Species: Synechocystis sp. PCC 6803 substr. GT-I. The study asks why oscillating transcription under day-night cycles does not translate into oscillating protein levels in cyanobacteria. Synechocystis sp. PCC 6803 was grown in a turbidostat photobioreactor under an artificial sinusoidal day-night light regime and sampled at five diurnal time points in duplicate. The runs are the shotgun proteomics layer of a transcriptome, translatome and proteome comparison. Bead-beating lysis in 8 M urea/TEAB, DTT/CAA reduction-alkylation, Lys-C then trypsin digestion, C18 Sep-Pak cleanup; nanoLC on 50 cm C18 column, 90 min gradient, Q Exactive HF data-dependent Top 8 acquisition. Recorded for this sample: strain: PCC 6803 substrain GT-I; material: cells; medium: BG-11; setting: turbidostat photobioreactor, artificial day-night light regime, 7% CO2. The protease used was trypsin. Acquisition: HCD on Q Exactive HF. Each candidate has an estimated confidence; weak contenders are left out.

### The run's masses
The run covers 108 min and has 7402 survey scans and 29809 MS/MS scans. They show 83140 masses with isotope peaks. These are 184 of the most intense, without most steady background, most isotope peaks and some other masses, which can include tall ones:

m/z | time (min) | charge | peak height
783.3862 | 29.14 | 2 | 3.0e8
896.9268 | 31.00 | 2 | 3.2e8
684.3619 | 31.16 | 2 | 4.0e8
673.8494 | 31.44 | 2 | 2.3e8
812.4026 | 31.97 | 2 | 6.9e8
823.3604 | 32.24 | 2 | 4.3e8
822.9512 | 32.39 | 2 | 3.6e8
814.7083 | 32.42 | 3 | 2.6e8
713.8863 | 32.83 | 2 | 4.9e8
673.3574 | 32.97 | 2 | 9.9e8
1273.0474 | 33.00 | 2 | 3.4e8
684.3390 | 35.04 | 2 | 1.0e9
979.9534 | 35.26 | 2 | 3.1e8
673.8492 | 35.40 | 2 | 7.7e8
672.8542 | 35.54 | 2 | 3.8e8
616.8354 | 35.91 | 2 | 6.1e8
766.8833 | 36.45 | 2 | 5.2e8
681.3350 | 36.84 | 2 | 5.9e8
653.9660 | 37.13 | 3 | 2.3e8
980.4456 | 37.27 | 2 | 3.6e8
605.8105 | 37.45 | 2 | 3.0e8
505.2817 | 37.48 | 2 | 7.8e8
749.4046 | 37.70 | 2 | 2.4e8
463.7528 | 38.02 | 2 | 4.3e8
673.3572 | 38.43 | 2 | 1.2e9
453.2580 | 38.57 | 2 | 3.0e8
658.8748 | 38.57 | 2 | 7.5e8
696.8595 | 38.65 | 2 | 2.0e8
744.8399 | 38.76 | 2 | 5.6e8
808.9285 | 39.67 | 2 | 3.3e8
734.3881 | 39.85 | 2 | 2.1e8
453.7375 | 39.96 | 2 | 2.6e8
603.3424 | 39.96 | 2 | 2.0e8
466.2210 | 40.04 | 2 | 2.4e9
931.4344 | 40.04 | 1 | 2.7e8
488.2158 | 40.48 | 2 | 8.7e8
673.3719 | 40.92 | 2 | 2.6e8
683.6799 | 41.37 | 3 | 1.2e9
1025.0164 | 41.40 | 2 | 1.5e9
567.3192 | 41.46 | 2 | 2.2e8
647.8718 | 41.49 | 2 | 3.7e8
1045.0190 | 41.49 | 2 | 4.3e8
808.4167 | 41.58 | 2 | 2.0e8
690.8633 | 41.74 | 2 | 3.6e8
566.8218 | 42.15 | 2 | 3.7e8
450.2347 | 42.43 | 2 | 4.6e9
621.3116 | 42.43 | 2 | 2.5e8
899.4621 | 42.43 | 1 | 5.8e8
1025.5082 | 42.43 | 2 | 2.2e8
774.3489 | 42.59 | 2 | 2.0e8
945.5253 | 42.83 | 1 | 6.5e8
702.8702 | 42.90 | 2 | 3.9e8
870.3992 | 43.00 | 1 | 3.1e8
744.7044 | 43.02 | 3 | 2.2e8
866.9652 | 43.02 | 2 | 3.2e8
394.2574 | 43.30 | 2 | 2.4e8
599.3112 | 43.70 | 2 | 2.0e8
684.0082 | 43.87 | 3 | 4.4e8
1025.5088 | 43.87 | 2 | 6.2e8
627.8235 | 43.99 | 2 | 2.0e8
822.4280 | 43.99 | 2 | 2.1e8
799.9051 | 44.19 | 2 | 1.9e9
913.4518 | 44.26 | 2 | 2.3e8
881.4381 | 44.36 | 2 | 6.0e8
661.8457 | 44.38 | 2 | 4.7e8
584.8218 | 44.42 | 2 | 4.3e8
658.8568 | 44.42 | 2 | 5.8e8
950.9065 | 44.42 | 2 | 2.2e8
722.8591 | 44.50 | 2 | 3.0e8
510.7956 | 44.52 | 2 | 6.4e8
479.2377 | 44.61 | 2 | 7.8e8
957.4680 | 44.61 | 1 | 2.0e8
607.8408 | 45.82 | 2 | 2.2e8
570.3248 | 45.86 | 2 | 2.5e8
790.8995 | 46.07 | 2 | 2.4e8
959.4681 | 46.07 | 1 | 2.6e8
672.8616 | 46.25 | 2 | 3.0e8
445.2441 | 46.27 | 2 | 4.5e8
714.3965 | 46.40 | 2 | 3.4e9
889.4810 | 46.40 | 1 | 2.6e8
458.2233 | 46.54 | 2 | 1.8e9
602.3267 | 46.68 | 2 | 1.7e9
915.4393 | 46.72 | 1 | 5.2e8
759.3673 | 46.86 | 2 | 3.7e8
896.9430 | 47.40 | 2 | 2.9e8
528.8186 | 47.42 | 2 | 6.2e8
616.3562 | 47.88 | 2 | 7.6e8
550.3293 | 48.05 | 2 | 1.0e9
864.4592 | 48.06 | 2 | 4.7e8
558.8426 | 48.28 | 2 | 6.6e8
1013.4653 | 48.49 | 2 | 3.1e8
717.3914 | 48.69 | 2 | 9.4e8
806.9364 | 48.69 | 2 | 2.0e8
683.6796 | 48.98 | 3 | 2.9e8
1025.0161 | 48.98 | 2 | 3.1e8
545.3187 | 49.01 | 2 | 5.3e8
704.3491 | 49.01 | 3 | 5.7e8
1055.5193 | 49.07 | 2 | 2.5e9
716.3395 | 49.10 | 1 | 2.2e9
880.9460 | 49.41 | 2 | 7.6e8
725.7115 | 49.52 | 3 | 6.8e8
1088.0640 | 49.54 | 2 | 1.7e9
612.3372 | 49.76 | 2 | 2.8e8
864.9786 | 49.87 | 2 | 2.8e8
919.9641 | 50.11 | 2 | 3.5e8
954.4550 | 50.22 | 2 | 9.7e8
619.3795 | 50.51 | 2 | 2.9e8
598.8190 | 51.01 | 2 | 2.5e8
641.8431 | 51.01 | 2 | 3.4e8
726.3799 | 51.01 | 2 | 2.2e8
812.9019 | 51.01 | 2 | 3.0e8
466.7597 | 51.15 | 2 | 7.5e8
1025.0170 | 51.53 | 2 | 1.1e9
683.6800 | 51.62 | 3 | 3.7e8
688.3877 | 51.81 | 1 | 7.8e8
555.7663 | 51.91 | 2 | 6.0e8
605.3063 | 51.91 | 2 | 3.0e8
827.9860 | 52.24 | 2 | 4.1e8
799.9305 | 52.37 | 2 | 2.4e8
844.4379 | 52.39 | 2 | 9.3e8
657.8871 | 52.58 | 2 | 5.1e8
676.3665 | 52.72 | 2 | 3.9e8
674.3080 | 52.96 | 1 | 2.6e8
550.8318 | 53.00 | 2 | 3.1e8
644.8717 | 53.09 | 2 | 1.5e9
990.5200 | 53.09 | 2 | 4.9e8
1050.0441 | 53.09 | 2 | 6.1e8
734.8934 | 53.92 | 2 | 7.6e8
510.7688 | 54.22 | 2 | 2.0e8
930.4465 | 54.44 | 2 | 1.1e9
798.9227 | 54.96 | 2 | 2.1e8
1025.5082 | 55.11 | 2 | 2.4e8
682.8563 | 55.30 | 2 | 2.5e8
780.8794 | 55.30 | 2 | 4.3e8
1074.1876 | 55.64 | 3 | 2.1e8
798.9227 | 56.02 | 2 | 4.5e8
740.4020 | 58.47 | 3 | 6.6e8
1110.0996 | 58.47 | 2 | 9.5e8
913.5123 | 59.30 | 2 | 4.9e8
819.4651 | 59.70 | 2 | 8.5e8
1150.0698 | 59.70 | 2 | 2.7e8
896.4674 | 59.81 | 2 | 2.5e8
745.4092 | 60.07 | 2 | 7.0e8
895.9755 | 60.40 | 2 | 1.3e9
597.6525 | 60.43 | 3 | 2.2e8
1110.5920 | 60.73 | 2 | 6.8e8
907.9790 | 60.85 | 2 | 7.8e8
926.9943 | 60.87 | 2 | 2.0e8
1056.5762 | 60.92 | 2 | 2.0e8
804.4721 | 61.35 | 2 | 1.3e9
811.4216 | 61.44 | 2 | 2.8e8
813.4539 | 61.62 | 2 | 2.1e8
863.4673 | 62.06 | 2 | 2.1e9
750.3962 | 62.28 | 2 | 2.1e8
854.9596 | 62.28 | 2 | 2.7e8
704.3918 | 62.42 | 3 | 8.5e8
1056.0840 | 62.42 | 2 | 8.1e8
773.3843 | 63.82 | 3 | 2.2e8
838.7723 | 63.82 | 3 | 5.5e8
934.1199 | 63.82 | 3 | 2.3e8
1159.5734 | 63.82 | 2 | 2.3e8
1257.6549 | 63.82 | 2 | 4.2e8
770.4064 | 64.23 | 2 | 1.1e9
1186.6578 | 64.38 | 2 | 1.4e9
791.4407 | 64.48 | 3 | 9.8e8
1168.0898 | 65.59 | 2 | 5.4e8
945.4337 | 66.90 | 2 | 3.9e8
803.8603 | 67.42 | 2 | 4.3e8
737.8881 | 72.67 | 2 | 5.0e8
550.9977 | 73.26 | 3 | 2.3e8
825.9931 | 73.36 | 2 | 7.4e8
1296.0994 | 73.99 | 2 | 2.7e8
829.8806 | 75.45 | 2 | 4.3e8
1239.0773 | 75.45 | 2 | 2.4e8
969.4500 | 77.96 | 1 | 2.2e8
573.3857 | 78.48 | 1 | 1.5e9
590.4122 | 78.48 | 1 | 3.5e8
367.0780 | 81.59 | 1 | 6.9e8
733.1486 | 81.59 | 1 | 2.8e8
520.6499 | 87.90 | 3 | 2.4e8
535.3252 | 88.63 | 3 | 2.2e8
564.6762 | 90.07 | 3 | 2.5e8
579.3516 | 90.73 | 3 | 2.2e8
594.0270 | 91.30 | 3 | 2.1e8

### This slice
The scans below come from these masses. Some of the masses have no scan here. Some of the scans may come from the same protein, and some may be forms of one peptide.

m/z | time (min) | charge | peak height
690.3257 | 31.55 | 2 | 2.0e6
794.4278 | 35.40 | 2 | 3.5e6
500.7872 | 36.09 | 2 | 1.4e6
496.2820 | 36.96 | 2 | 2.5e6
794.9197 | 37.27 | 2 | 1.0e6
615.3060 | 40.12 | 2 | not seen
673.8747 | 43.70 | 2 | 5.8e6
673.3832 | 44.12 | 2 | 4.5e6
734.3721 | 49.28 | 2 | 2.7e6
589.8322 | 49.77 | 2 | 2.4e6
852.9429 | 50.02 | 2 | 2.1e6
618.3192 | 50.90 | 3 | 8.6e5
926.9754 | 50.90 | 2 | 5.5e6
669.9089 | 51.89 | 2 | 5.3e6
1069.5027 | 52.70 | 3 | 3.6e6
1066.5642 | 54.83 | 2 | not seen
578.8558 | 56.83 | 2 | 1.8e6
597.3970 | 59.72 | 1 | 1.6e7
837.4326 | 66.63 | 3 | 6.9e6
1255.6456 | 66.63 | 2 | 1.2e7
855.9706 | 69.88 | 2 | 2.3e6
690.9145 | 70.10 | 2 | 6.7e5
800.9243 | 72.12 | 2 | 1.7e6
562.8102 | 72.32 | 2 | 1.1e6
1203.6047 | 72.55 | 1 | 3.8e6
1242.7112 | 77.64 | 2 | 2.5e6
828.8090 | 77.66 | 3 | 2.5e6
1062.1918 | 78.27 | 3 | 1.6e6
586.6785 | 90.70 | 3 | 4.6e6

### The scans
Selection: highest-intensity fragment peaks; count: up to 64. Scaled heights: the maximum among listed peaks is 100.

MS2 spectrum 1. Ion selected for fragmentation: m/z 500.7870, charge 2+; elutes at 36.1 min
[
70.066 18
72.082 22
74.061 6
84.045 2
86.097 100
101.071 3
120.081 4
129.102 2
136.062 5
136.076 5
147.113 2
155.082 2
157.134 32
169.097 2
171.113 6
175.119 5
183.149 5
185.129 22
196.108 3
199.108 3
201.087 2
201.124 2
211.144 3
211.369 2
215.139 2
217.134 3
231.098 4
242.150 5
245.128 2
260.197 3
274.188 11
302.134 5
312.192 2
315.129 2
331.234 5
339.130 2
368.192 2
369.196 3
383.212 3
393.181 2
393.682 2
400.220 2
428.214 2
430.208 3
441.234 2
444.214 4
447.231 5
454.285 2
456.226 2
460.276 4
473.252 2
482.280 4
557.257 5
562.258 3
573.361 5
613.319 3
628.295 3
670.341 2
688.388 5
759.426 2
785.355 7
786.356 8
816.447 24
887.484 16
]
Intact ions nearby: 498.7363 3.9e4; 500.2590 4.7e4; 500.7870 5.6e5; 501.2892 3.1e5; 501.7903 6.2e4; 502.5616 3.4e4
Assignment: IAGADIEALK
Confidence: near certain, 99%
Protein: Acetyltransferase (act, Q79EF3)
Annotation:
  84.045 immonium E-H2O
  86.097 immonium L/I
  129.102 y1-H2O
  147.113 y1
  157.134 a2
  185.129 b2
  201.087 internal EA
  242.150 b3
  260.197 y2
  315.129 internal AGAD
  331.234 y3
  400.220 a5
  428.214 b5
  460.276 y4
  573.361 y5
  670.341 b7
  688.388 y6
  759.426 y7
  816.447 y8
  887.484 y9

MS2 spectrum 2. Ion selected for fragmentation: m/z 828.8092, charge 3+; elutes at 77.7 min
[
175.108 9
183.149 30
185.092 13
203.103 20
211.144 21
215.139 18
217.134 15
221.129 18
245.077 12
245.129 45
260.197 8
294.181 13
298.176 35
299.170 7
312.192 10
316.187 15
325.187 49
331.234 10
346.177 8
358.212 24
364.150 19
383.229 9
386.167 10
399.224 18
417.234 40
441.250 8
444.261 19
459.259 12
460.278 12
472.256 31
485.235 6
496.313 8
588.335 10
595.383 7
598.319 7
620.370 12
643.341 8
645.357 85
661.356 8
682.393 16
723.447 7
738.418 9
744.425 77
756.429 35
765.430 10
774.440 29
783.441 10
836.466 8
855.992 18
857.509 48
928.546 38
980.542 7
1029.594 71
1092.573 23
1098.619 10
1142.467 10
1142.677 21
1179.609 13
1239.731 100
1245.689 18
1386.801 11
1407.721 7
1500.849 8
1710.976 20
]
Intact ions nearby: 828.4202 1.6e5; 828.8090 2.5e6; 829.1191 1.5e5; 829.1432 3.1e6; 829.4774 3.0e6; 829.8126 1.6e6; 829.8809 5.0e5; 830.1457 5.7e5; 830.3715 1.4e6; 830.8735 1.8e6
Assignment: TTLTPFIPLNFPITAIVGQEAIK
Confidence: near certain, 99%
Protein: Magnesium-chelatase subunit ChlD (chlD, P72772)
Annotation:
  175.108 a2
  183.149 internal IP-CO
  185.092 b2-H2O
  203.103 b2
  211.144 internal IP
  215.139 internal TL
  217.134 internal PF-CO
  245.129 internal PF
  260.197 y2
  294.181 internal LTP-H2O
  298.176 b3-H2O
  312.192 internal LTP
  316.187 b3
  325.187 internal PLN
  331.234 y3
  346.177 internal TPF
  358.212 internal PFI
  383.229 internal PITA
  386.167 internal GQEA
  399.224 b4-H2O
  417.234 b4
  459.259 internal LTPF
  460.278 y4
  472.256 internal PLNF
  496.313 internal PITAI
  588.335 y5
  595.383 internal PITAIV
  620.370 y12++
  643.341 b6-H2O
  645.357 y6
  661.356 b6
  682.393 internal PFIPLN
  744.425 y7
  756.429 b7-H2O
  774.440 b7
  855.992 y16++
  857.509 y8
  928.546 y9
  1029.594 y10
  1098.619 b10
  1142.677 y11
  1239.731 y12
  1245.689 b11
  1386.801 y13
  1500.849 y14
  1710.976 y16

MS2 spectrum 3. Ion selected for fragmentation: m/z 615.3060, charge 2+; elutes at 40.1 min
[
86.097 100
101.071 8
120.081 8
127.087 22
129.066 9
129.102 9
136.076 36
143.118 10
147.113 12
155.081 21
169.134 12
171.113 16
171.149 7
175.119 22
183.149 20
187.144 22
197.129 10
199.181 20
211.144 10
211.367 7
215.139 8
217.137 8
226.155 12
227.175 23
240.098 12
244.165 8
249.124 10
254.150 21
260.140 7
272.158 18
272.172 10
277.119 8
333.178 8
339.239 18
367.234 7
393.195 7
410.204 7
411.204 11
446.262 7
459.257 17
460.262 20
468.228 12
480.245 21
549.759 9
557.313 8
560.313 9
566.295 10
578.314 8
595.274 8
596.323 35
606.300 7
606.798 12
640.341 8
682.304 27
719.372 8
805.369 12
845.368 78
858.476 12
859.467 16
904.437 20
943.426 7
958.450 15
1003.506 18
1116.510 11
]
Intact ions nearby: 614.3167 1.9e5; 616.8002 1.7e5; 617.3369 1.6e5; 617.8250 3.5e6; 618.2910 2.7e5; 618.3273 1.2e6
Assignment: LGTIYSDFGEK
Confidence: near certain, 99%
Protein: Sll0499 protein (sll0499, Q55489)
Annotation:
  86.097 immonium L/I
  120.081 immonium F
  129.102 y1-H2O
  136.076 immonium Y
  143.118 a2
  147.113 y1
  171.113 b2
  187.144 internal TI-CO
  197.129 internal TI-H2O
  215.139 internal TI
  244.165 a3
  254.150 b3-H2O
  272.158 b3
  333.178 y3
  367.234 b4-H2O
  480.245 y4
  549.759 y10-H2O++
  595.274 y5
  606.300 p-H2O++
  606.798 p-NH3++
  682.304 y6
  845.368 y7
  958.450 y8

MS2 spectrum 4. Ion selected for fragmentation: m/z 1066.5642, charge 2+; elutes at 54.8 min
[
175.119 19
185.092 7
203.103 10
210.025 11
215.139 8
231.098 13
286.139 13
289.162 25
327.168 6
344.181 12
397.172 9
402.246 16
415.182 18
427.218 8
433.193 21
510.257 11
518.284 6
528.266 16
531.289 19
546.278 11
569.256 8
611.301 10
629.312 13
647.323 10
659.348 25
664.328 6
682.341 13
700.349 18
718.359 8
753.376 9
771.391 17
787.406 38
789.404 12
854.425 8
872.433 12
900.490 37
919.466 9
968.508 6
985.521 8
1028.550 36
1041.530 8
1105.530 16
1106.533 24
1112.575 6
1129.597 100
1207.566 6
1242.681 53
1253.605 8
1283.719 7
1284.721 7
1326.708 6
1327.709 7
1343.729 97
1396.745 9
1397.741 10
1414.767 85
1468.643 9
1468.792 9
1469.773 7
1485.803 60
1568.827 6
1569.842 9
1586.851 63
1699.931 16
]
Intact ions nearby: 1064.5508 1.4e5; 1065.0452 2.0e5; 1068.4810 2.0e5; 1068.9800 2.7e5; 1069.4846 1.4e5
Assignment: TTTELTAATLTQLQQEINR
Confidence: near certain, 99%
Protein: PleD gene product (slr1657, P74658)
Annotation:
  175.119 y1
  185.092 b2-H2O
  203.103 b2
  215.139 internal LT
  231.098 internal TE
  286.139 b3-H2O
  289.162 y2
  344.181 internal TEL
  402.246 y3
  415.182 b4-H2O
  433.193 b4
  518.284 a5
  528.266 b5-H2O
  531.289 y4
  546.278 b5
  629.312 b6-H2O
  647.323 b6
  659.348 y5
  700.349 b7-H2O
  718.359 b7
  771.391 b8-H2O
  787.406 y6
  789.404 b8
  872.433 b9-H2O
  900.490 y7
  985.521 b10-H2O
  1028.550 y8
  1112.575 y9-NH3
  1129.597 y9
  1242.681 y10
  1326.708 y11-NH3
  1327.709 b13-H2O
  1343.729 y11
  1396.745 y12-H2O
  1397.741 y12-NH3
  1414.767 y12
  1485.803 y13
  1568.827 y14-H2O
  1569.842 y14-H2O 13C
  1586.851 y14
  1699.931 y15

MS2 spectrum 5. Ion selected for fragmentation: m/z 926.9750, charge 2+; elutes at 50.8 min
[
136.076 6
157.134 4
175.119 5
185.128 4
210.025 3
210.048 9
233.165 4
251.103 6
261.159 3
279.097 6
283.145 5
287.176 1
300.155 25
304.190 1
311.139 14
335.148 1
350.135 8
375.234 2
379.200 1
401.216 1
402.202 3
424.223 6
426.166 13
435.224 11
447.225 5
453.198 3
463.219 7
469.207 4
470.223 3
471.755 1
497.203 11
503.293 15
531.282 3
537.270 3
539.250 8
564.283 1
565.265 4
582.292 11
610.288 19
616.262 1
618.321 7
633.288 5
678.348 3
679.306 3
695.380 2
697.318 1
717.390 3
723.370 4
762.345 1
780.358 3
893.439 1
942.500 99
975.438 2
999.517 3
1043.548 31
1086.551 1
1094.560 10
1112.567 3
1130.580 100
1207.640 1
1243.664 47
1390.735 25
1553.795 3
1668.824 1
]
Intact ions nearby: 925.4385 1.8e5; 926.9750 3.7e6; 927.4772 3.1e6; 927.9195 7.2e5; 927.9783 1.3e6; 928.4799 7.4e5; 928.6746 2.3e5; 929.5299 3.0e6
Assignment: LADYFISTPQVDQSLR
Confidence: near certain, 99%
Protein: Sll1273 protein (sll1273, P73541)
Annotation:
  136.076 immonium Y
  157.134 a2
  175.119 y1
  185.128 b2
  233.165 internal FI-CO
  251.103 internal DY-CO
  261.159 internal FI
  279.097 internal DY
  283.145 internal YF-CO
  300.155 b3
  311.139 internal YF
  350.135 internal ADY
  375.234 y3
  424.223 internal YFI
  426.166 internal DYF
  435.224 a4
  463.219 b4
  471.755 y8++
  497.203 internal ADYF
  503.293 y4
  539.250 internal DYFI
  582.292 a5
  610.288 b5
  618.321 y5
  695.380 a6
  717.390 y6
  723.370 b6
  893.439 b8-H2O
  942.500 y8
  1043.548 y9
  1112.567 y10-H2O
  1130.580 y10
  1243.664 y11
  1390.735 y12
  1553.795 y13
  1668.824 y14

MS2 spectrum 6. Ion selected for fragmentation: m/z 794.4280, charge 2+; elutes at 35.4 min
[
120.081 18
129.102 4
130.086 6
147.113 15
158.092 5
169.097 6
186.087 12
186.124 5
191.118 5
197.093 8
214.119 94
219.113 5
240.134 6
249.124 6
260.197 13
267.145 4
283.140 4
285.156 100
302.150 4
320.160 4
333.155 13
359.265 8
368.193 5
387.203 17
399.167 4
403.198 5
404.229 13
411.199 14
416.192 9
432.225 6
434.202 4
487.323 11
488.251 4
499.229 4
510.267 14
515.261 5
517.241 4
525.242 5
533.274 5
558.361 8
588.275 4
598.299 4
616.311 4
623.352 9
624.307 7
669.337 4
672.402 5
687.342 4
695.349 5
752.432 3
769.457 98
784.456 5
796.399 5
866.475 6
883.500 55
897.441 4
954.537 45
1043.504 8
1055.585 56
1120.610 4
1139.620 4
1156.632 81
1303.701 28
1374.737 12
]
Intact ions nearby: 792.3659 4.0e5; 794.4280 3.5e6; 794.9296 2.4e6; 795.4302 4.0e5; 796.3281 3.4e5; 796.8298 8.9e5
Assignment: VNAFTTANPNAQVIK
Confidence: near certain, 99%
Protein: LL-diaminopimelate aminotransferase (dapL, Q55828)
Annotation:
  120.081 immonium F
  129.102 y1-H2O
  130.086 y1-NH3
  147.113 y1
  158.092 internal NA-CO
  186.087 internal NA
  186.124 a2
  191.118 internal AF-CO
  197.093 b2-NH3
  214.119 b2
  219.113 internal AF
  249.124 internal FT
  260.197 y2
  267.145 b3-H2O
  283.140 internal ANP
  285.156 b3
  302.150 internal AFT-H2O
  320.160 internal AFT
  333.155 internal NAF
  359.265 y3
  404.229 a4
  411.199 internal PNAQ
  432.225 b4
  434.202 internal NAFT
  487.323 y4
  510.267 internal PNAQV
  515.261 b5-H2O
  533.274 b5
  558.361 y5
  616.311 b6-H2O
  623.352 internal PNAQVI
  672.402 y6
  687.342 b7-H2O
  752.432 y7-NH3
  769.457 y7
  866.475 y8-NH3
  883.500 y8
  954.537 y9
  1055.585 y10
  1156.632 y11
  1303.701 y12
  1374.737 y13

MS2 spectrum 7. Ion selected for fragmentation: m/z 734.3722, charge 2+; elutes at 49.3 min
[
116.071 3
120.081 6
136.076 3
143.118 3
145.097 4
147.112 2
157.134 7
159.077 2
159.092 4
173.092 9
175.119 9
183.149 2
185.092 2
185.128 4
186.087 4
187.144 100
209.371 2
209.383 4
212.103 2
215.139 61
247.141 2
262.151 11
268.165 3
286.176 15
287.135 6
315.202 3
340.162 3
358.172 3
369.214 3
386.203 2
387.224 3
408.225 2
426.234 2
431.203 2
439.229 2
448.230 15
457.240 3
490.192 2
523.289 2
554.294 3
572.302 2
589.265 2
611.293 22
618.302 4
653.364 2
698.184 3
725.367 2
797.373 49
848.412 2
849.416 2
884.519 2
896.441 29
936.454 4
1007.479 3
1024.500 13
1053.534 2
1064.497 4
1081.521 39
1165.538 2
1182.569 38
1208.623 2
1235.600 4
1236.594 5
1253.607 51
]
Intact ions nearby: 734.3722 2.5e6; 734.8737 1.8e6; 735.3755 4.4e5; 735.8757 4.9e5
Assignment: TLATGQVWYWSR
Confidence: near certain, 99%
Protein: Histidine biosynthesis bifunctional protein HisIE (hisI, P74755)
Annotation:
  136.076 immonium Y
  145.097 internal AT-CO
  157.134 internal LA-CO
  159.077 internal TG
  159.092 immonium W
  173.092 internal AT
  175.119 y1
  185.128 internal LA
  186.087 internal GQ
  187.144 a2
  215.139 b2
  262.151 y2
  268.165 b3-H2O
  286.176 b3
  287.135 internal TGQ
  358.172 internal ATGQ
  369.214 b4-H2O
  386.203 internal TGQV
  387.224 b4
  426.234 b5-H2O
  431.203 y3-NH3
  448.230 y3
  554.294 b6-H2O
  572.302 b6
  611.293 y4
  618.302 y10-H2O++
  653.364 b7-H2O
  725.367 p-H2O++
  797.373 y5
  896.441 y6
  1007.479 y7-NH3
  1024.500 y7
  1064.497 y8-NH3
  1081.521 y8
  1165.538 y9-NH3
  1182.569 y9
  1235.600 y10-H2O
  1236.594 y10-H2O 13C
  1253.607 y10

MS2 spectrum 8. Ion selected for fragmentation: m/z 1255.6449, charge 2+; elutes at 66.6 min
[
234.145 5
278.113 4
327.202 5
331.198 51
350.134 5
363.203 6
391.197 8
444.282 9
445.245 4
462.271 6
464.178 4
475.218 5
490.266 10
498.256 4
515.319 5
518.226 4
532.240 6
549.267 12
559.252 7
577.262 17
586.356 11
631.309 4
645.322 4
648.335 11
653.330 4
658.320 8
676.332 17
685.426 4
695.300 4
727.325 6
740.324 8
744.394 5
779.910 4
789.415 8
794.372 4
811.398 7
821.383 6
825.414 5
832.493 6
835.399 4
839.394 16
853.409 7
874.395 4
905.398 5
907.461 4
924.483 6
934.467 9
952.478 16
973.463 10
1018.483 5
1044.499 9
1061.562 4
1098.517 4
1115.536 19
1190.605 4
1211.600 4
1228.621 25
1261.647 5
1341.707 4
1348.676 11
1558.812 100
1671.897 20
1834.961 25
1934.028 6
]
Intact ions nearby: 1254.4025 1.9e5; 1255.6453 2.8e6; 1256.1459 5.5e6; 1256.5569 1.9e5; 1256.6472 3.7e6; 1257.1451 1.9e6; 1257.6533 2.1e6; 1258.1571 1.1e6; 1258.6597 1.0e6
Assignment: GEYGGLVYLPISAENDFVAAIPSK
Confidence: near certain, 99%
Protein: LL-diaminopimelate aminotransferase (dapL, Q55828)
Annotation:
  234.145 y2
  278.113 internal YGG
  327.202 internal GGLV
  331.198 y3
  350.134 b3
  391.197 internal YGGL
  444.282 y4
  464.178 b5
  498.256 internal PISAE
  515.319 y5
  549.267 a6
  559.252 b6-H2O
  577.262 b6
  586.356 y6
  648.335 a7
  658.320 b7-H2O
  676.332 b7
  685.426 y7
  779.910 y15++
  811.398 a8
  821.383 b8-H2O
  832.493 y8
  839.394 b8
  924.483 a9
  934.467 b9-H2O
  952.478 b9
  1061.562 y10
  1190.605 y11
  1261.647 y12
  1348.676 y13
  1558.812 y15
  1671.897 y16
  1834.961 y17
  1934.028 y18

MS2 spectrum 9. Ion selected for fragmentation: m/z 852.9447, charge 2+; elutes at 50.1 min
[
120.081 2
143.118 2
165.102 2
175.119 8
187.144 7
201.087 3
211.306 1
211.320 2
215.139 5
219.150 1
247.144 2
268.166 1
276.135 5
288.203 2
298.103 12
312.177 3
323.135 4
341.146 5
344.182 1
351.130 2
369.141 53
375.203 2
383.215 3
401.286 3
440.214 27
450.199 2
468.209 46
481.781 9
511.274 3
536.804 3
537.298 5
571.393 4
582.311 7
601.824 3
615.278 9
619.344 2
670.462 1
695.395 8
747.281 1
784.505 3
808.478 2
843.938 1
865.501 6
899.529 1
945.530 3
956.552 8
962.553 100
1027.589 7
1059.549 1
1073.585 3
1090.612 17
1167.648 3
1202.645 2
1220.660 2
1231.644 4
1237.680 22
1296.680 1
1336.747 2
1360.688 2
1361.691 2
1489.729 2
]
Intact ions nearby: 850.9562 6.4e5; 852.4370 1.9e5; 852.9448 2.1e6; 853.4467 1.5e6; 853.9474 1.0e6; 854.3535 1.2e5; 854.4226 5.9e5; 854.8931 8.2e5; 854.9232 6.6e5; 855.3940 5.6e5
Assignment: [Gln->pyro-Glu]-QGEAVFQPGLLAQAHR
Confidence: near certain, 99%
Protein: Magnesium-chelatase subunit ChlD (chlD, P72772)
Annotation:
  120.081 immonium F
  175.119 y1
  201.087 internal EA
  219.150 internal VF-CO
  247.144 internal VF
  268.166 internal PGL
  276.135 internal FQ
  298.103 b3
  312.177 y2
  341.146 a4
  351.130 b4-H2O
  369.141 b4
  375.203 internal VFQ
  383.215 y3
  440.214 a5
  450.199 b5-H2O
  468.209 b5
  481.781 y9++
  511.274 y4
  537.298 y10-NH3++
  582.311 y5
  615.278 b6
  619.344 y11++
  695.395 y6
  808.478 y7
  843.938 p-H2O++
  865.501 y8
  945.530 y9-NH3
  962.553 y9
  1073.585 y10-NH3
  1090.612 y10
  1220.660 y11-NH3
  1237.680 y11
  1336.747 y12

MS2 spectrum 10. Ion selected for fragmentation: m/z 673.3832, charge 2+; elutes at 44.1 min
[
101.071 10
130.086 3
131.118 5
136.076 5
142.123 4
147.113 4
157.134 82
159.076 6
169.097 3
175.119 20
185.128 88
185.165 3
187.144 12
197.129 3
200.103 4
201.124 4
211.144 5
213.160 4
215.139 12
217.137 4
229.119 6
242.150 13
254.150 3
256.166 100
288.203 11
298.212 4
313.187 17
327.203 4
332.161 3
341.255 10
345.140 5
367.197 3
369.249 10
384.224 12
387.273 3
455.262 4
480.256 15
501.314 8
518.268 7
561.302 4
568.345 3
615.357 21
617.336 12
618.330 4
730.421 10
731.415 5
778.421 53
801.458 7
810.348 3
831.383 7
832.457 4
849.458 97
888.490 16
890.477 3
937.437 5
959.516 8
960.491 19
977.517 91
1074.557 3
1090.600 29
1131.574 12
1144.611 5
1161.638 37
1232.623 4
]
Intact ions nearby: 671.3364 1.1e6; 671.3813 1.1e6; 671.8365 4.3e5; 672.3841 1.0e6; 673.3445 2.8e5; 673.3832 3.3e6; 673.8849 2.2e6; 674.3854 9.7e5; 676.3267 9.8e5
Assignment: AIALQAYNNVLR
Confidence: near certain, 99%
Protein: Renin-binding protein (slr1975, P74124)
Annotation:
  101.071 immonium Q
  136.076 immonium Y
  157.134 a2
  175.119 y1
  185.128 b2
  185.165 internal VL-CO
  200.103 internal QA
  213.160 internal VL
  242.150 internal LQ
  256.166 b3
  288.203 y2
  298.212 internal IAL
  313.187 internal ALQ
  327.203 internal NVL
  341.255 a4
  369.249 b4
  384.224 internal ALQA
  387.273 y3
  501.314 y4
  568.345 b6
  615.357 y5
  731.415 b7
  778.421 y6
  849.458 y7
  960.491 y8-NH3
  977.517 y8
  1090.600 y9
  1144.611 y10-NH3
  1161.638 y10

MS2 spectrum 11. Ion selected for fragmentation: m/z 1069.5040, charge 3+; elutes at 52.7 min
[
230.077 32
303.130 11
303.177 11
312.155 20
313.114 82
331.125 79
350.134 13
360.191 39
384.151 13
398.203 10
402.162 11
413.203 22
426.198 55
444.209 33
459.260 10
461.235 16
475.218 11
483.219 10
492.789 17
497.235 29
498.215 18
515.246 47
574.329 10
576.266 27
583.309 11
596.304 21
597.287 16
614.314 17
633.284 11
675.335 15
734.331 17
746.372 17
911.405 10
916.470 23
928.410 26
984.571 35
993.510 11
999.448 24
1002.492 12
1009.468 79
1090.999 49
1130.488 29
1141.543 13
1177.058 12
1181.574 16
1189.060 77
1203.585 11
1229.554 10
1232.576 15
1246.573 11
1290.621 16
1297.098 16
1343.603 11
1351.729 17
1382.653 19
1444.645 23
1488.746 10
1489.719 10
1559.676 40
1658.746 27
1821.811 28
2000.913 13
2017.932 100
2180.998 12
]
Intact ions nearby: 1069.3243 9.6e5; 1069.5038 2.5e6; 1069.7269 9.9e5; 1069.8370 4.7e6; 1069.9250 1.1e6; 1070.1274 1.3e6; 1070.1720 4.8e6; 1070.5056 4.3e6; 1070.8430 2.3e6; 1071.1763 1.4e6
Assignment: DNTIAVTDPVYPVYVDTNVMAGHTGDANEK
Confidence: near certain, 99%
Protein: LL-diaminopimelate aminotransferase (dapL, Q55828)
Annotation:
  230.077 b2
  303.130 a3
  312.155 internal DPV
  313.114 b3-H2O
  331.125 b3
  360.191 internal PVY
  413.203 internal VTDP
  426.198 b4-H2O
  444.209 b4
  459.260 internal VYPV
  461.235 y4
  475.218 internal DPVY
  497.235 b5-H2O
  498.215 b5-NH3
  515.246 b5
  576.266 y5
  596.304 b6-H2O
  597.287 b6-NH3
  614.314 b6
  633.284 y6
  675.335 internal PVYVDT
  734.331 y7
  911.405 y17++
  928.410 y9
  999.448 y10
  1009.468 y19++
  1090.999 y20++
  1130.488 y11
  1189.060 y22++
  1229.554 y12
  1246.573 y23++
  1297.098 y24++
  1343.603 y13
  1444.645 y14
  1559.676 y15
  1658.746 y16
  1821.811 y17
  2000.913 y19-NH3
  2017.932 y19
  2180.998 y20

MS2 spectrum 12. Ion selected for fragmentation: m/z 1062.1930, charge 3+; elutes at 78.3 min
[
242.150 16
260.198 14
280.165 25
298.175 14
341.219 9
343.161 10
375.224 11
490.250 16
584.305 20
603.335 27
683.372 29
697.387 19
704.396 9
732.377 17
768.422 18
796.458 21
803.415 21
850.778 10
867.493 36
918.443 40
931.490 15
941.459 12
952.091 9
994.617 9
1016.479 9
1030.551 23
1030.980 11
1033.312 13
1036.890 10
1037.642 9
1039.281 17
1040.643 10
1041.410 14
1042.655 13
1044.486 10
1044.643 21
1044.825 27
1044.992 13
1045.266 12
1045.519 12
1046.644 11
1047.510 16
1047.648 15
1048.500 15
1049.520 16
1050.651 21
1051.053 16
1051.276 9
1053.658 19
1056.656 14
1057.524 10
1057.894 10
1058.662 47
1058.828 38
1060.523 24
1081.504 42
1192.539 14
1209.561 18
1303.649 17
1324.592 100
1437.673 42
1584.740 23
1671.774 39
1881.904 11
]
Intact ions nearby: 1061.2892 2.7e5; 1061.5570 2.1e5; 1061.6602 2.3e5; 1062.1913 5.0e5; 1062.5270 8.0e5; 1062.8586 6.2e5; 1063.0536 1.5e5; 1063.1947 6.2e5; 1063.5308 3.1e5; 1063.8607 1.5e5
Assignment: VAAVDQVLAYADSPISFIDQYDAELDDLK
Confidence: near certain, 99%
Protein: Magnesium-chelatase subunit ChlD (chlD, P72772)
Annotation:
  242.150 b3
  260.198 y2
  280.165 internal SPI-H2O
  298.175 internal SPI
  341.219 b4
  343.161 internal VDQ
  375.224 y3
  490.250 y4
  584.305 b6
  603.335 y5
  683.372 b7
  732.377 y6
  796.458 b8
  803.415 y7
  867.493 b9
  918.443 y8
  941.459 y16++
  1030.551 b10
  1081.504 y9
  1192.539 y10-NH3
  1209.561 y10
  1303.649 b13
  1324.592 y11
  1437.673 y12
  1584.740 y13
  1671.774 y14
  1881.904 y16

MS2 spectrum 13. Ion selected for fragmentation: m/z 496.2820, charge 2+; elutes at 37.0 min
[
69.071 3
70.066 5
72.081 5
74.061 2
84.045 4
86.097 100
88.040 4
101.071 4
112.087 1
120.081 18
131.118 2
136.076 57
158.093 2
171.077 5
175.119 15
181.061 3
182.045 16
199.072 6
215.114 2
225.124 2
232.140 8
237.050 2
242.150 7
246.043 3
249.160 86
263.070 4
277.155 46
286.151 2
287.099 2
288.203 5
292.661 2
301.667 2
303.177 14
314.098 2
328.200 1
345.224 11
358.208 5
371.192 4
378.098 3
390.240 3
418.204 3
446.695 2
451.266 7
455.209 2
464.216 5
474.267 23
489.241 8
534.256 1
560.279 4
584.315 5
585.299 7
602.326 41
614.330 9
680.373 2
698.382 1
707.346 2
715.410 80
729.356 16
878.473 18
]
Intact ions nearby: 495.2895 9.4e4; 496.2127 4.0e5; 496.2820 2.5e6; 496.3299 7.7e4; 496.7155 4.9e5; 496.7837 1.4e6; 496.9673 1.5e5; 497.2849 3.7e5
Assignment: IYLQEIGR
Confidence: near certain, 99%
Protein: RNA polymerase sigma factor SigA (sigA, P74565)
Annotation:
  84.045 immonium E-H2O
  86.097 immonium L/I
  101.071 immonium Q
  112.087 immonium R-NH3
  136.076 immonium Y
  158.093 y1-NH3
  175.119 y1
  215.114 y2-NH3
  232.140 y2
  242.150 internal LQ
  249.160 a2
  277.155 b2
  292.661 y5-H2O++
  301.667 y5++
  328.200 y3-NH3
  345.224 y3
  358.208 y6++
  371.192 internal LQE
  390.240 b3
  474.267 y4
  534.256 internal YLQE
  584.315 y5-H2O
  585.299 y5-NH3
  602.326 y5
  698.382 y6-NH3
  715.410 y6
  878.473 y7
Likely also present: DM[Oxidation]DYYLR (2+), giving b2 263.070, y2 288.203, b3 378.098, y3 451.266, y4 614.330, y5 729.356

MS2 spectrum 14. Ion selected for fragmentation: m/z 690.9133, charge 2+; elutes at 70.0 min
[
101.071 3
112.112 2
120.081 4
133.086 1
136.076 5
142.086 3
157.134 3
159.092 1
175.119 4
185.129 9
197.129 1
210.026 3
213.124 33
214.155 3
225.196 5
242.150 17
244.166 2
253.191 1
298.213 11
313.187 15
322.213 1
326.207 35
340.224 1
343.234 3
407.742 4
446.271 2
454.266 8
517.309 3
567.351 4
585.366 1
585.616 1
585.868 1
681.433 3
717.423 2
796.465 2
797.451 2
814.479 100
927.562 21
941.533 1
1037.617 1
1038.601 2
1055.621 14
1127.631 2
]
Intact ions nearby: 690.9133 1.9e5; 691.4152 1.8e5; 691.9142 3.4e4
Assignment: [Acetyl]-VALQIPSLAATVR
Confidence: near certain, 99%
Protein: Probable cysteine desulfurase (csd, Q55793)
Annotation:
  101.071 immonium Q
  142.086 b1
  175.119 y1
  185.129 a2
  213.124 b2
  214.155 internal LQ-CO
  242.150 internal LQ
  298.213 a3
  313.187 internal ALQ
  326.207 b3
  407.742 y8++
  446.271 y4
  454.266 b4
  517.309 y5
  567.351 b5
  717.423 y7
  796.465 y8-H2O
  797.451 y8-NH3
  814.479 y8
  927.562 y9
  1037.617 y10-H2O
  1038.601 y10-NH3
  1055.621 y10

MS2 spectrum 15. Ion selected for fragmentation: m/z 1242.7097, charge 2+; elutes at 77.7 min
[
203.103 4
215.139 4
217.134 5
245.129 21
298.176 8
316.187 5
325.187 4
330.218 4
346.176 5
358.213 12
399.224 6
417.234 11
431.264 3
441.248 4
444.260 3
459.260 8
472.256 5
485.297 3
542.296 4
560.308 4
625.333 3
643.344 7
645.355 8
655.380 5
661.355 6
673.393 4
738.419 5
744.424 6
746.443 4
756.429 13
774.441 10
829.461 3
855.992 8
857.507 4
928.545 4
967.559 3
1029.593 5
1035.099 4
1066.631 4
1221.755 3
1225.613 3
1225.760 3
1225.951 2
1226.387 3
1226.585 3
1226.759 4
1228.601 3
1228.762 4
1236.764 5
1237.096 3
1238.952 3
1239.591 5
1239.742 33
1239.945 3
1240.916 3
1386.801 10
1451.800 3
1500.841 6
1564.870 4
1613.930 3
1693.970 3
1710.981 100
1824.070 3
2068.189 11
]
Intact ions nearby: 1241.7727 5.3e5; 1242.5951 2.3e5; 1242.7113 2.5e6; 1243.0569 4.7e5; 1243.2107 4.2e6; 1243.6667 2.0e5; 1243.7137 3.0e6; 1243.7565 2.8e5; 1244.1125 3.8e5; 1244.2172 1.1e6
The same neutral mass as scan 2, at another charge and at about the same time. Shared peaks include scan 2's y7, y8, y9, y10, y13, y14, y16 and y16++.
Assignment: TTLTPFIPLNFPITAIVGQEAIK
Confidence: near certain, 99%
Protein: Magnesium-chelatase subunit ChlD (chlD, P72772)
Annotation:
  203.103 b2
  215.139 internal TL
  217.134 internal PF-CO
  245.129 internal PF
  298.176 b3-H2O
  316.187 b3
  325.187 internal PLN
  346.176 internal TPF
  358.213 internal PFI
  399.224 b4-H2O
  417.234 b4
  459.260 internal LTPF
  472.256 internal PLNF
  643.344 b6-H2O
  645.355 y6
  661.355 b6
  744.424 y7
  746.443 a7
  756.429 b7-H2O
  774.441 b7
  855.992 y16++
  857.507 y8
  928.545 y9
  1029.593 y10
  1386.801 y13
  1500.841 y14
  1613.930 y15
  1710.981 y16
  1824.070 y17
  2068.189 y19

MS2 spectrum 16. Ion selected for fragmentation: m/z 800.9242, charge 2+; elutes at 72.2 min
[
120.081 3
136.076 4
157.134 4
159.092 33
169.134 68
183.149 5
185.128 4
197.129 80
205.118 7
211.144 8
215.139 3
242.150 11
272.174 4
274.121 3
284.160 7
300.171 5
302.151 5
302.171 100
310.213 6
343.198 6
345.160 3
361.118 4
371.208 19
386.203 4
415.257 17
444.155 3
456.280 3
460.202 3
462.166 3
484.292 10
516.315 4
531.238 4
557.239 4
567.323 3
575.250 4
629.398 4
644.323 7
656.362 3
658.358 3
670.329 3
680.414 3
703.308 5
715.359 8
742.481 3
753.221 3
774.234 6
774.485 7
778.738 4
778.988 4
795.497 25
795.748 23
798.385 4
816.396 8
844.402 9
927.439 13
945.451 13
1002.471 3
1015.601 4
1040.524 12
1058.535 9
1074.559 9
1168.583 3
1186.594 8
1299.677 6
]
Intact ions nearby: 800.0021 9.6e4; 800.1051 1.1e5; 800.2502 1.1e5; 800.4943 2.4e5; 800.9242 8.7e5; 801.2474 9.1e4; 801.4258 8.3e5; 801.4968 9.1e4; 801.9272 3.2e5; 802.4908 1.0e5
Assignment: ALWLC[Carbamidomethyl]AETLQLPVS
Confidence: near certain, 99%
Protein: Renin-binding protein (slr1975, P74124)
Annotation:
  157.134 a2
  159.092 immonium W
  169.134 internal PV-CO
  183.149 internal LP-CO
  185.128 b2
  197.129 internal PV
  205.118 y2
  211.144 internal LP
  215.139 internal TL
  272.174 internal LW-CO
  274.121 internal LC[Carbamidomethyl]
  284.160 y3-H2O
  300.171 internal LW
  302.171 y3
  310.213 internal LPV
  343.198 internal TLQ
  345.160 internal LC[Carbamidomethyl]A
  361.118 internal C[Carbamidomethyl]AE
  371.208 b3
  415.257 y4
  456.280 internal TLQL
  460.202 internal WLC[Carbamidomethyl]
  462.166 internal C[Carbamidomethyl]AET
  484.292 b4
  531.238 internal WLC[Carbamidomethyl]A
  644.323 b5
  715.359 b6
  844.402 b7
  927.439 b8-H2O
  945.451 b8
  1040.524 b9-H2O
  1058.535 b9
  1168.583 b10-H2O
  1186.594 b10
  1299.677 b11
Likely also present: AGLMGTVQGPDLLQSWLLLQQK (3+), giving b3 242.150, y4 516.315, y5 629.398, y6 742.481, y8 1015.601

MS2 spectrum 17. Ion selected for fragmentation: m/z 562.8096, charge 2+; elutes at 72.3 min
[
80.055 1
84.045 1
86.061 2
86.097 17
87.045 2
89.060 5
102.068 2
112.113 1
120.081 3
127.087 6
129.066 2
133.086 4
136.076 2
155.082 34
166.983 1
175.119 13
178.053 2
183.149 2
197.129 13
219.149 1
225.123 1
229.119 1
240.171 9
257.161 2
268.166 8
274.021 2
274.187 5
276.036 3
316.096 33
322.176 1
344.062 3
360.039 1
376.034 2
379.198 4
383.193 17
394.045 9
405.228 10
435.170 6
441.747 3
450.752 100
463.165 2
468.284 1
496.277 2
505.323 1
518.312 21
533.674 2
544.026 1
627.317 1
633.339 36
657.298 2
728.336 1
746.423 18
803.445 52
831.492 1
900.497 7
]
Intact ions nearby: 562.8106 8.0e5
Assignment: [Gln->pyro-Glu]-QIPGLDLMVR
Confidence: near certain, 99%
Protein: Sll1280 protein (sll1280, P73529)
Annotation:
  84.045 a1
  86.097 immonium L/I
  127.087 internal PG-CO
  155.082 internal PG
  175.119 y1
  197.129 a2
  225.123 b2
  229.119 internal LD
  257.161 y2-NH3
  268.166 internal IPG
  274.187 y2
  322.176 b3
  379.198 b4
  383.193 internal PGLD
  405.228 y3
  441.747 y8-H2O++
  450.752 y8++
  496.277 internal PGLDL
  518.312 y4
  627.317 internal PGLDLM
  633.339 y5
  746.423 y6
  803.445 y7
  900.497 y8

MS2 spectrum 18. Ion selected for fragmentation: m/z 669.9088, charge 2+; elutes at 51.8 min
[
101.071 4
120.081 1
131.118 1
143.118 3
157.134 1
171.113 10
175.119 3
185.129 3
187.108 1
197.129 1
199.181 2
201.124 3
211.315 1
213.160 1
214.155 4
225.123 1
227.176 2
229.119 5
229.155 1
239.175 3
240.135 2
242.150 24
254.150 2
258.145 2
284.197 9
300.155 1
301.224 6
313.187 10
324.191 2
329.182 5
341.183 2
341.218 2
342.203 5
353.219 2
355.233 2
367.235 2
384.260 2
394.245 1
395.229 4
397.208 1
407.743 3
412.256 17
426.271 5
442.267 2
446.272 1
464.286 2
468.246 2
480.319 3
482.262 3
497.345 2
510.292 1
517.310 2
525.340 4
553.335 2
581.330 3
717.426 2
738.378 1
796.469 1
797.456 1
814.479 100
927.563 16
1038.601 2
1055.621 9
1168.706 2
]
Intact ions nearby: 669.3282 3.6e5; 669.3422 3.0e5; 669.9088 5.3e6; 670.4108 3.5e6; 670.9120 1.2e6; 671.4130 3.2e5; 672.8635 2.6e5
Compared with scan 14, the neutral mass is about 42.01 Da lighter. Shared peaks include scan 14's y1, y4, y5, y7, y8, y8++, y9 and y10. Moved by the same mass: scan 14's b2 to 171.113, b3 to 284.197, b4 to 412.256, b5 to 525.340.
Assignment: VALQIPSLAATVR
Confidence: near certain, 99%
Protein: Probable cysteine desulfurase (csd, Q55793)
Annotation:
  101.071 immonium Q
  143.118 a2
  157.134 internal AL-CO
  171.113 b2
  175.119 y1
  185.129 internal AL
  201.124 internal SL
  214.155 internal LQ-CO
  242.150 internal LQ
  284.197 b3
  313.187 internal ALQ
  355.233 internal LQI
  384.260 a4
  394.245 b4-H2O
  395.229 b4-NH3
  407.743 y8++
  412.256 b4
  426.271 internal ALQI
  446.272 y4
  464.286 y9++
  497.345 a5
  517.310 y5
  525.340 b5
  717.426 y7
  796.469 y8-H2O
  797.456 y8-NH3
  814.479 y8
  927.563 y9
  1038.601 y10-NH3
  1055.621 y10
  1168.706 y11

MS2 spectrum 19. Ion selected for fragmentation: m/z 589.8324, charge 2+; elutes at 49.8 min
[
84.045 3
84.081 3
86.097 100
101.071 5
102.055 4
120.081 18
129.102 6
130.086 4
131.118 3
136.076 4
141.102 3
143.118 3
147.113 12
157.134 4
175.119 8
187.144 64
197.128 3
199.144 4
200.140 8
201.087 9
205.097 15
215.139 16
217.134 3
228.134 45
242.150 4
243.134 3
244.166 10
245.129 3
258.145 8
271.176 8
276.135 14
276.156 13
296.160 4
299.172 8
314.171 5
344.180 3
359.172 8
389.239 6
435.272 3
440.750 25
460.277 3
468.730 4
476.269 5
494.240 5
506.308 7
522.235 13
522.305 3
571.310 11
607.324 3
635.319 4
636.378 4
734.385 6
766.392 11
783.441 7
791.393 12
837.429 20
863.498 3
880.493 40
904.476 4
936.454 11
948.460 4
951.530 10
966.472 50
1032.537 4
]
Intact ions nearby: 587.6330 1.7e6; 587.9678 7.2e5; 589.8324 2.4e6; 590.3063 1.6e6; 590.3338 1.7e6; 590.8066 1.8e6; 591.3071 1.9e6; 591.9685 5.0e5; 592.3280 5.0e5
Assignment: GGIAPFNYIVK
Confidence: near certain, 99%
Protein: Sll1273 protein (sll1273, P73541)
Annotation:
  84.081 immonium K-NH3
  86.097 immonium L/I
  120.081 immonium F
  129.102 y1-H2O
  130.086 y1-NH3
  136.076 immonium Y
  147.113 y1
  200.140 a3
  217.134 internal PF-CO
  228.134 b3
  242.150 internal GIA
  245.129 internal PF
  271.176 a4
  299.172 b4
  359.172 internal PFN
  440.750 y7++
  476.269 y8++
  522.235 internal PFNY
  635.319 internal PFNYI
  636.378 y5
  734.385 internal PFNYIV
  783.441 y6
  880.493 y7
  951.530 y8

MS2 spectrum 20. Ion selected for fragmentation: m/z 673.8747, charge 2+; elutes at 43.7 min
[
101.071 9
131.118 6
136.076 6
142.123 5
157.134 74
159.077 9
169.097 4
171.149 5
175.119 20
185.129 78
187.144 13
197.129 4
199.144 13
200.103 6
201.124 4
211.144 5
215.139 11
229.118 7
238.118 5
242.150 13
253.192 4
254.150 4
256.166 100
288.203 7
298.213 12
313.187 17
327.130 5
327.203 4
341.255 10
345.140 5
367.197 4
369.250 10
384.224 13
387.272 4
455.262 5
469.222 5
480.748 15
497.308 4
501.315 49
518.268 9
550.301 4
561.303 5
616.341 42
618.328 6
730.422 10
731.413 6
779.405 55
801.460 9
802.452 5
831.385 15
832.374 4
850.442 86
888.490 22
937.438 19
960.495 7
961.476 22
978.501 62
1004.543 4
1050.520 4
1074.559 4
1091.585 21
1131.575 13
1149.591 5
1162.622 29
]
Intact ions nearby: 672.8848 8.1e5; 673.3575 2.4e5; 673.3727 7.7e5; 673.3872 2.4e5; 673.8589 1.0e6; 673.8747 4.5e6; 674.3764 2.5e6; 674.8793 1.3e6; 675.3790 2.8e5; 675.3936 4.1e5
Compared with scan 10, this peptide measures about 0.98 Da heavier. Shared peaks include that scan's b2, b3, b4, b7, y1, y2, y3 and y4. Shifted by that mass: scan 10's y5 to 616.341, y6 to 779.405, y7 to 850.442, y8 to 978.501, y9 to 1091.585.
Assignment: AIALQAYN[Deamidated]NVLR
Confidence: near certain, 98%
Protein: Renin-binding protein (slr1975, P74124)
Annotation:
  101.071 immonium Q
  136.076 immonium Y
  157.134 a2
  175.119 y1
  185.129 b2
  200.103 internal QA
  242.150 internal LQ
  256.166 b3
  288.203 y2
  298.213 internal IAL
  313.187 internal ALQ
  327.203 internal NVL
  341.255 a4
  369.250 b4
  384.224 internal ALQA
  387.272 y3
  497.308 b5
  501.315 y4
  616.341 y5
  731.413 b7
  779.405 y6
  850.442 y7
  961.476 y8-NH3
  978.501 y8
  1074.559 y9-NH3
  1091.585 y9
  1162.622 y10

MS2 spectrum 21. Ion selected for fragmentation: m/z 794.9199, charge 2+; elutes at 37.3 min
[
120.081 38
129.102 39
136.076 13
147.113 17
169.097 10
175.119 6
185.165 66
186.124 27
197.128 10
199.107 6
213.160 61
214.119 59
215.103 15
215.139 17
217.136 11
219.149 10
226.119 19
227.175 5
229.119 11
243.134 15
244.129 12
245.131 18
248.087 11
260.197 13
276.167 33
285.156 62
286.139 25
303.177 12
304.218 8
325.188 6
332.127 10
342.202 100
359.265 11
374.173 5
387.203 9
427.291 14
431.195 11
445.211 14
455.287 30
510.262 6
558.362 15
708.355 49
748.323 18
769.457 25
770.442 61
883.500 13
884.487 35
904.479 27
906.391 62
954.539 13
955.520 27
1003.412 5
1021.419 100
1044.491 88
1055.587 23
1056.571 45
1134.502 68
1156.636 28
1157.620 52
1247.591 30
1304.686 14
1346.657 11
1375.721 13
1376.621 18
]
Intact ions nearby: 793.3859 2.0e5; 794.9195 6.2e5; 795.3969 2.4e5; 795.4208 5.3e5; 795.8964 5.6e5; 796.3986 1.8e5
Relative to scan 6, this peptide measures about 0.98 Da heavier. The peaks in common include that scan's b2, b3, y1, y2, y3 and y5. Moved by the same mass: scan 6's y7 to 770.442, y8 to 884.487, y9 to 955.520, y10 to 1056.571, y11 to 1157.620.
Assignment: VNAFTTANPN[Deamidated]AQVIK
Confidence: likely, 80%
Close rivals: VNAFTTAN[Deamidated]PNAQVIK, long shot, 15%
The doubt is over which residue is modified.
Protein: LL-diaminopimelate aminotransferase (dapL, Q55828)
Annotation (best match):
  120.081 immonium F
  129.102 y1-H2O
  147.113 y1
  186.124 a2
  214.119 b2
  260.197 y2
  285.156 b3
  359.265 y3
  558.362 y5
  770.442 y7
  884.487 y8
  955.520 y9
  1056.571 y10
  1157.620 y11
  1304.686 y12
  1375.721 y13

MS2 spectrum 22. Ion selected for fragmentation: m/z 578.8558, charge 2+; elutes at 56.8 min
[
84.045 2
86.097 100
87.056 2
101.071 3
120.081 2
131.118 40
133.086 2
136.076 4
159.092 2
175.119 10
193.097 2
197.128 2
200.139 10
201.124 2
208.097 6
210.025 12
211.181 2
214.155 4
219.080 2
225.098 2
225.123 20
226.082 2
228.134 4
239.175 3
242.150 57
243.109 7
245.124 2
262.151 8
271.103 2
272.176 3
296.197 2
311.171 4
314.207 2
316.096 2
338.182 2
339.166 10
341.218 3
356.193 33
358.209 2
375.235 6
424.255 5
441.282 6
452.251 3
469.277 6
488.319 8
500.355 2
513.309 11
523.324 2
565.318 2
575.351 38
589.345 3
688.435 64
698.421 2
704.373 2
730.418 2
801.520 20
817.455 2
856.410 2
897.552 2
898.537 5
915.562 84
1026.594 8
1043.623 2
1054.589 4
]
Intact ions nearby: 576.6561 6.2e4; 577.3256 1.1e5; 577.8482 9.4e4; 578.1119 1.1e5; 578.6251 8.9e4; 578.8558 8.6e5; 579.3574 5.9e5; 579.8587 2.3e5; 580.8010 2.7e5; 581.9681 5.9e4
Assignment: LQNILSLISR
Confidence: near certain, 99%
Protein: PleD gene product (slr1657, P74658)
Annotation:
  84.045 immonium Q-NH3
  86.097 immonium L/I
  87.056 immonium N
  101.071 immonium Q
  175.119 y1
  200.139 internal NI-CO
  201.124 internal LS
  214.155 a2
  225.123 b2-NH3
  228.134 internal NI
  242.150 b2
  243.109 internal QN
  245.124 y2-NH3
  262.151 y2
  296.197 internal ILS-H2O
  314.207 internal ILS
  338.182 b3-H2O
  339.166 b3-NH3
  341.218 internal NIL
  356.193 b3
  358.209 y3-NH3
  375.235 y3
  441.282 a4
  452.251 b4-NH3
  469.277 b4
  488.319 y4
  513.309 y9-H2O++
  575.351 y5
  688.435 y6
  801.520 y7
  897.552 y8-H2O
  898.537 y8-NH3
  915.562 y8
  1026.594 y9-NH3
  1043.623 y9

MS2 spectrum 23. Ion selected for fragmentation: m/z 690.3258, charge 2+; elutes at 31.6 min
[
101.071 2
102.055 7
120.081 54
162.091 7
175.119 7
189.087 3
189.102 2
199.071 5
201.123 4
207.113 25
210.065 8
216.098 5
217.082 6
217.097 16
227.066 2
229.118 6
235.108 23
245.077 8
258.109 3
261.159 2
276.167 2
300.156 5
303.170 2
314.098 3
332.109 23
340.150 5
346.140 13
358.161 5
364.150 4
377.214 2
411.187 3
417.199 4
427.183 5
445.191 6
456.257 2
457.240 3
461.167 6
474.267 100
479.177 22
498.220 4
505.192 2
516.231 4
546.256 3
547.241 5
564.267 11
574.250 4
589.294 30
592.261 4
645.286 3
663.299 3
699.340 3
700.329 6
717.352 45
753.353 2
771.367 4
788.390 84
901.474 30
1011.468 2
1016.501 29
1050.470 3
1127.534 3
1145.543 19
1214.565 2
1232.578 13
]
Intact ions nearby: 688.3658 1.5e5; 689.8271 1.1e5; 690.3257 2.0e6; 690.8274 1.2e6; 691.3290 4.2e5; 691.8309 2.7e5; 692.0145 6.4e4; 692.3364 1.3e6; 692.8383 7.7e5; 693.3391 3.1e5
Assignment: FSQ[Deamidated]DLAQDPTTR
Confidence: near certain, 99%
Protein: Photosystem I P700 chlorophyll a apoprotein A2 (psaB, P29255)
Annotation:
  101.071 immonium Q
  120.081 immonium F
  175.119 y1
  189.087 internal SQ[Deamidated]-CO
  199.071 internal SQ[Deamidated]-H2O
  201.123 internal DL-CO
  207.113 a2
  217.082 internal SQ[Deamidated]
  217.097 b2-H2O
  229.118 internal DL
  235.108 b2
  245.077 internal Q[Deamidated]D
  276.167 y2
  300.156 internal DLA
  314.098 internal SQ[Deamidated]D-H2O
  332.109 internal SQ[Deamidated]D
  346.140 b3-H2O
  358.161 internal Q[Deamidated]DL
  364.150 b3
  377.214 y3
  445.191 internal SQ[Deamidated]DL
  456.257 y4-H2O
  457.240 y4-NH3
  461.167 b4-H2O
  474.267 y4
  479.177 b4
  564.267 y10-H2O++
  574.250 b5-H2O
  589.294 y5
  592.261 b5
  645.286 b6-H2O
  663.299 b6
  699.340 y6-H2O
  700.329 y6-NH3
  717.352 y6
  771.367 y7-NH3
  788.390 y7
  901.474 y8
  1016.501 y9
  1127.534 y10-H2O
  1145.543 y10
  1214.565 y11-H2O
  1232.578 y11

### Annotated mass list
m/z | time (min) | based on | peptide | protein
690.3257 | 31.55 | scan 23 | FSQ[Deamidated]DLAQDPTTR | psaB
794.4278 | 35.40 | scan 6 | VNAFTTANPNAQVIK | dapL
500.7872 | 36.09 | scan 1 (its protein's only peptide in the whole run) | IAGADIEALK | act (rests on one peptide)
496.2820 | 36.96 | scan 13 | IYLQEIGR | sigA
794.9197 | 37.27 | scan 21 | VNAFTTANPN[Deamidated]AQVIK (site uncertain) | dapL
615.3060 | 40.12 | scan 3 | LGTIYSDFGEK | Sll0499 protein (Q55489)
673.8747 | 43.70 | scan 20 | AIALQAYN[Deamidated]NVLR | Renin-binding protein (P74124)
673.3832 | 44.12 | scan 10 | AIALQAYNNVLR | Renin-binding protein (P74124)
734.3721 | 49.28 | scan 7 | TLATGQVWYWSR | hisI
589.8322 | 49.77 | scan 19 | GGIAPFNYIVK | Sll1273 protein (P73541)
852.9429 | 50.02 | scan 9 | [Gln->pyro-Glu]-QGEAVFQPGLLAQAHR | chlD
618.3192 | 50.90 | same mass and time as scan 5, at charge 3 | LADYFISTPQVDQSLR | Sll1273 protein (P73541)
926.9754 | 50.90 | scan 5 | LADYFISTPQVDQSLR | Sll1273 protein (P73541)
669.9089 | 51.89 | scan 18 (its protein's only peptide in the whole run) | VALQIPSLAATVR | csd (rests on one peptide)
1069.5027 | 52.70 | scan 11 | DNTIAVTDPVYPVYVDTNVMAGHTGDANEK | dapL
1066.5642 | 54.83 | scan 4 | TTTELTAATLTQLQQEINR | PleD gene product (P74658)
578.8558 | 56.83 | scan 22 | LQNILSLISR | PleD gene product (P74658)
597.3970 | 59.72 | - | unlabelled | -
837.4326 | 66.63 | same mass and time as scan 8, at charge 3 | GEYGGLVYLPISAENDFVAAIPSK | dapL
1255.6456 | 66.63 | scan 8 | GEYGGLVYLPISAENDFVAAIPSK | dapL
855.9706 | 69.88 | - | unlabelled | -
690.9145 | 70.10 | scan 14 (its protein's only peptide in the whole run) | [Acetyl]-VALQIPSLAATVR | csd (rests on one peptide)
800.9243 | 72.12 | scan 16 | ALWLC[Carbamidomethyl]AETLQLPVS | Renin-binding protein (P74124)
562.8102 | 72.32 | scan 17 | [Gln->pyro-Glu]-QIPGLDLMVR | Sll1280 protein (P73529)
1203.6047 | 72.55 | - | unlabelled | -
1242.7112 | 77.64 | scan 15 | TTLTPFIPLNFPITAIVGQEAIK | chlD
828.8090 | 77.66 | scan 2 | TTLTPFIPLNFPITAIVGQEAIK | chlD
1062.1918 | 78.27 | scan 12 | VAAVDQVLAYADSPISFIDQYDAELDDLK | chlD
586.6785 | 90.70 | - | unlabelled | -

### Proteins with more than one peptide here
- Scans 2, 9, 12 and 15: 3 peptides of Magnesium-chelatase subunit ChlD (chlD, P72772). These scans cover residues 2-24, 130-145 and 225-253 of its 676 residues.
- Scans 4 and 22: 2 peptides of PleD gene product (slr1657, P74658). These scans cover residues 2-20 and 67-76 of its 275 residues.
- Scans 5 and 19: 2 peptides of Sll1273 protein (sll1273, P73541). These scans cover residues 26-41 and 312-322 of its 474 residues.
- Scans 6, 8, 11 and 21: 3 peptides of LL-diaminopimelate aminotransferase (dapL, Q55828). These scans cover residues 24-38 and 122-175 of its 412 residues.
- Scans 10, 16 and 20: 2 peptides of Renin-binding protein (slr1975, P74124). These scans cover residues 140-151 and 378-391 of its 391 residues.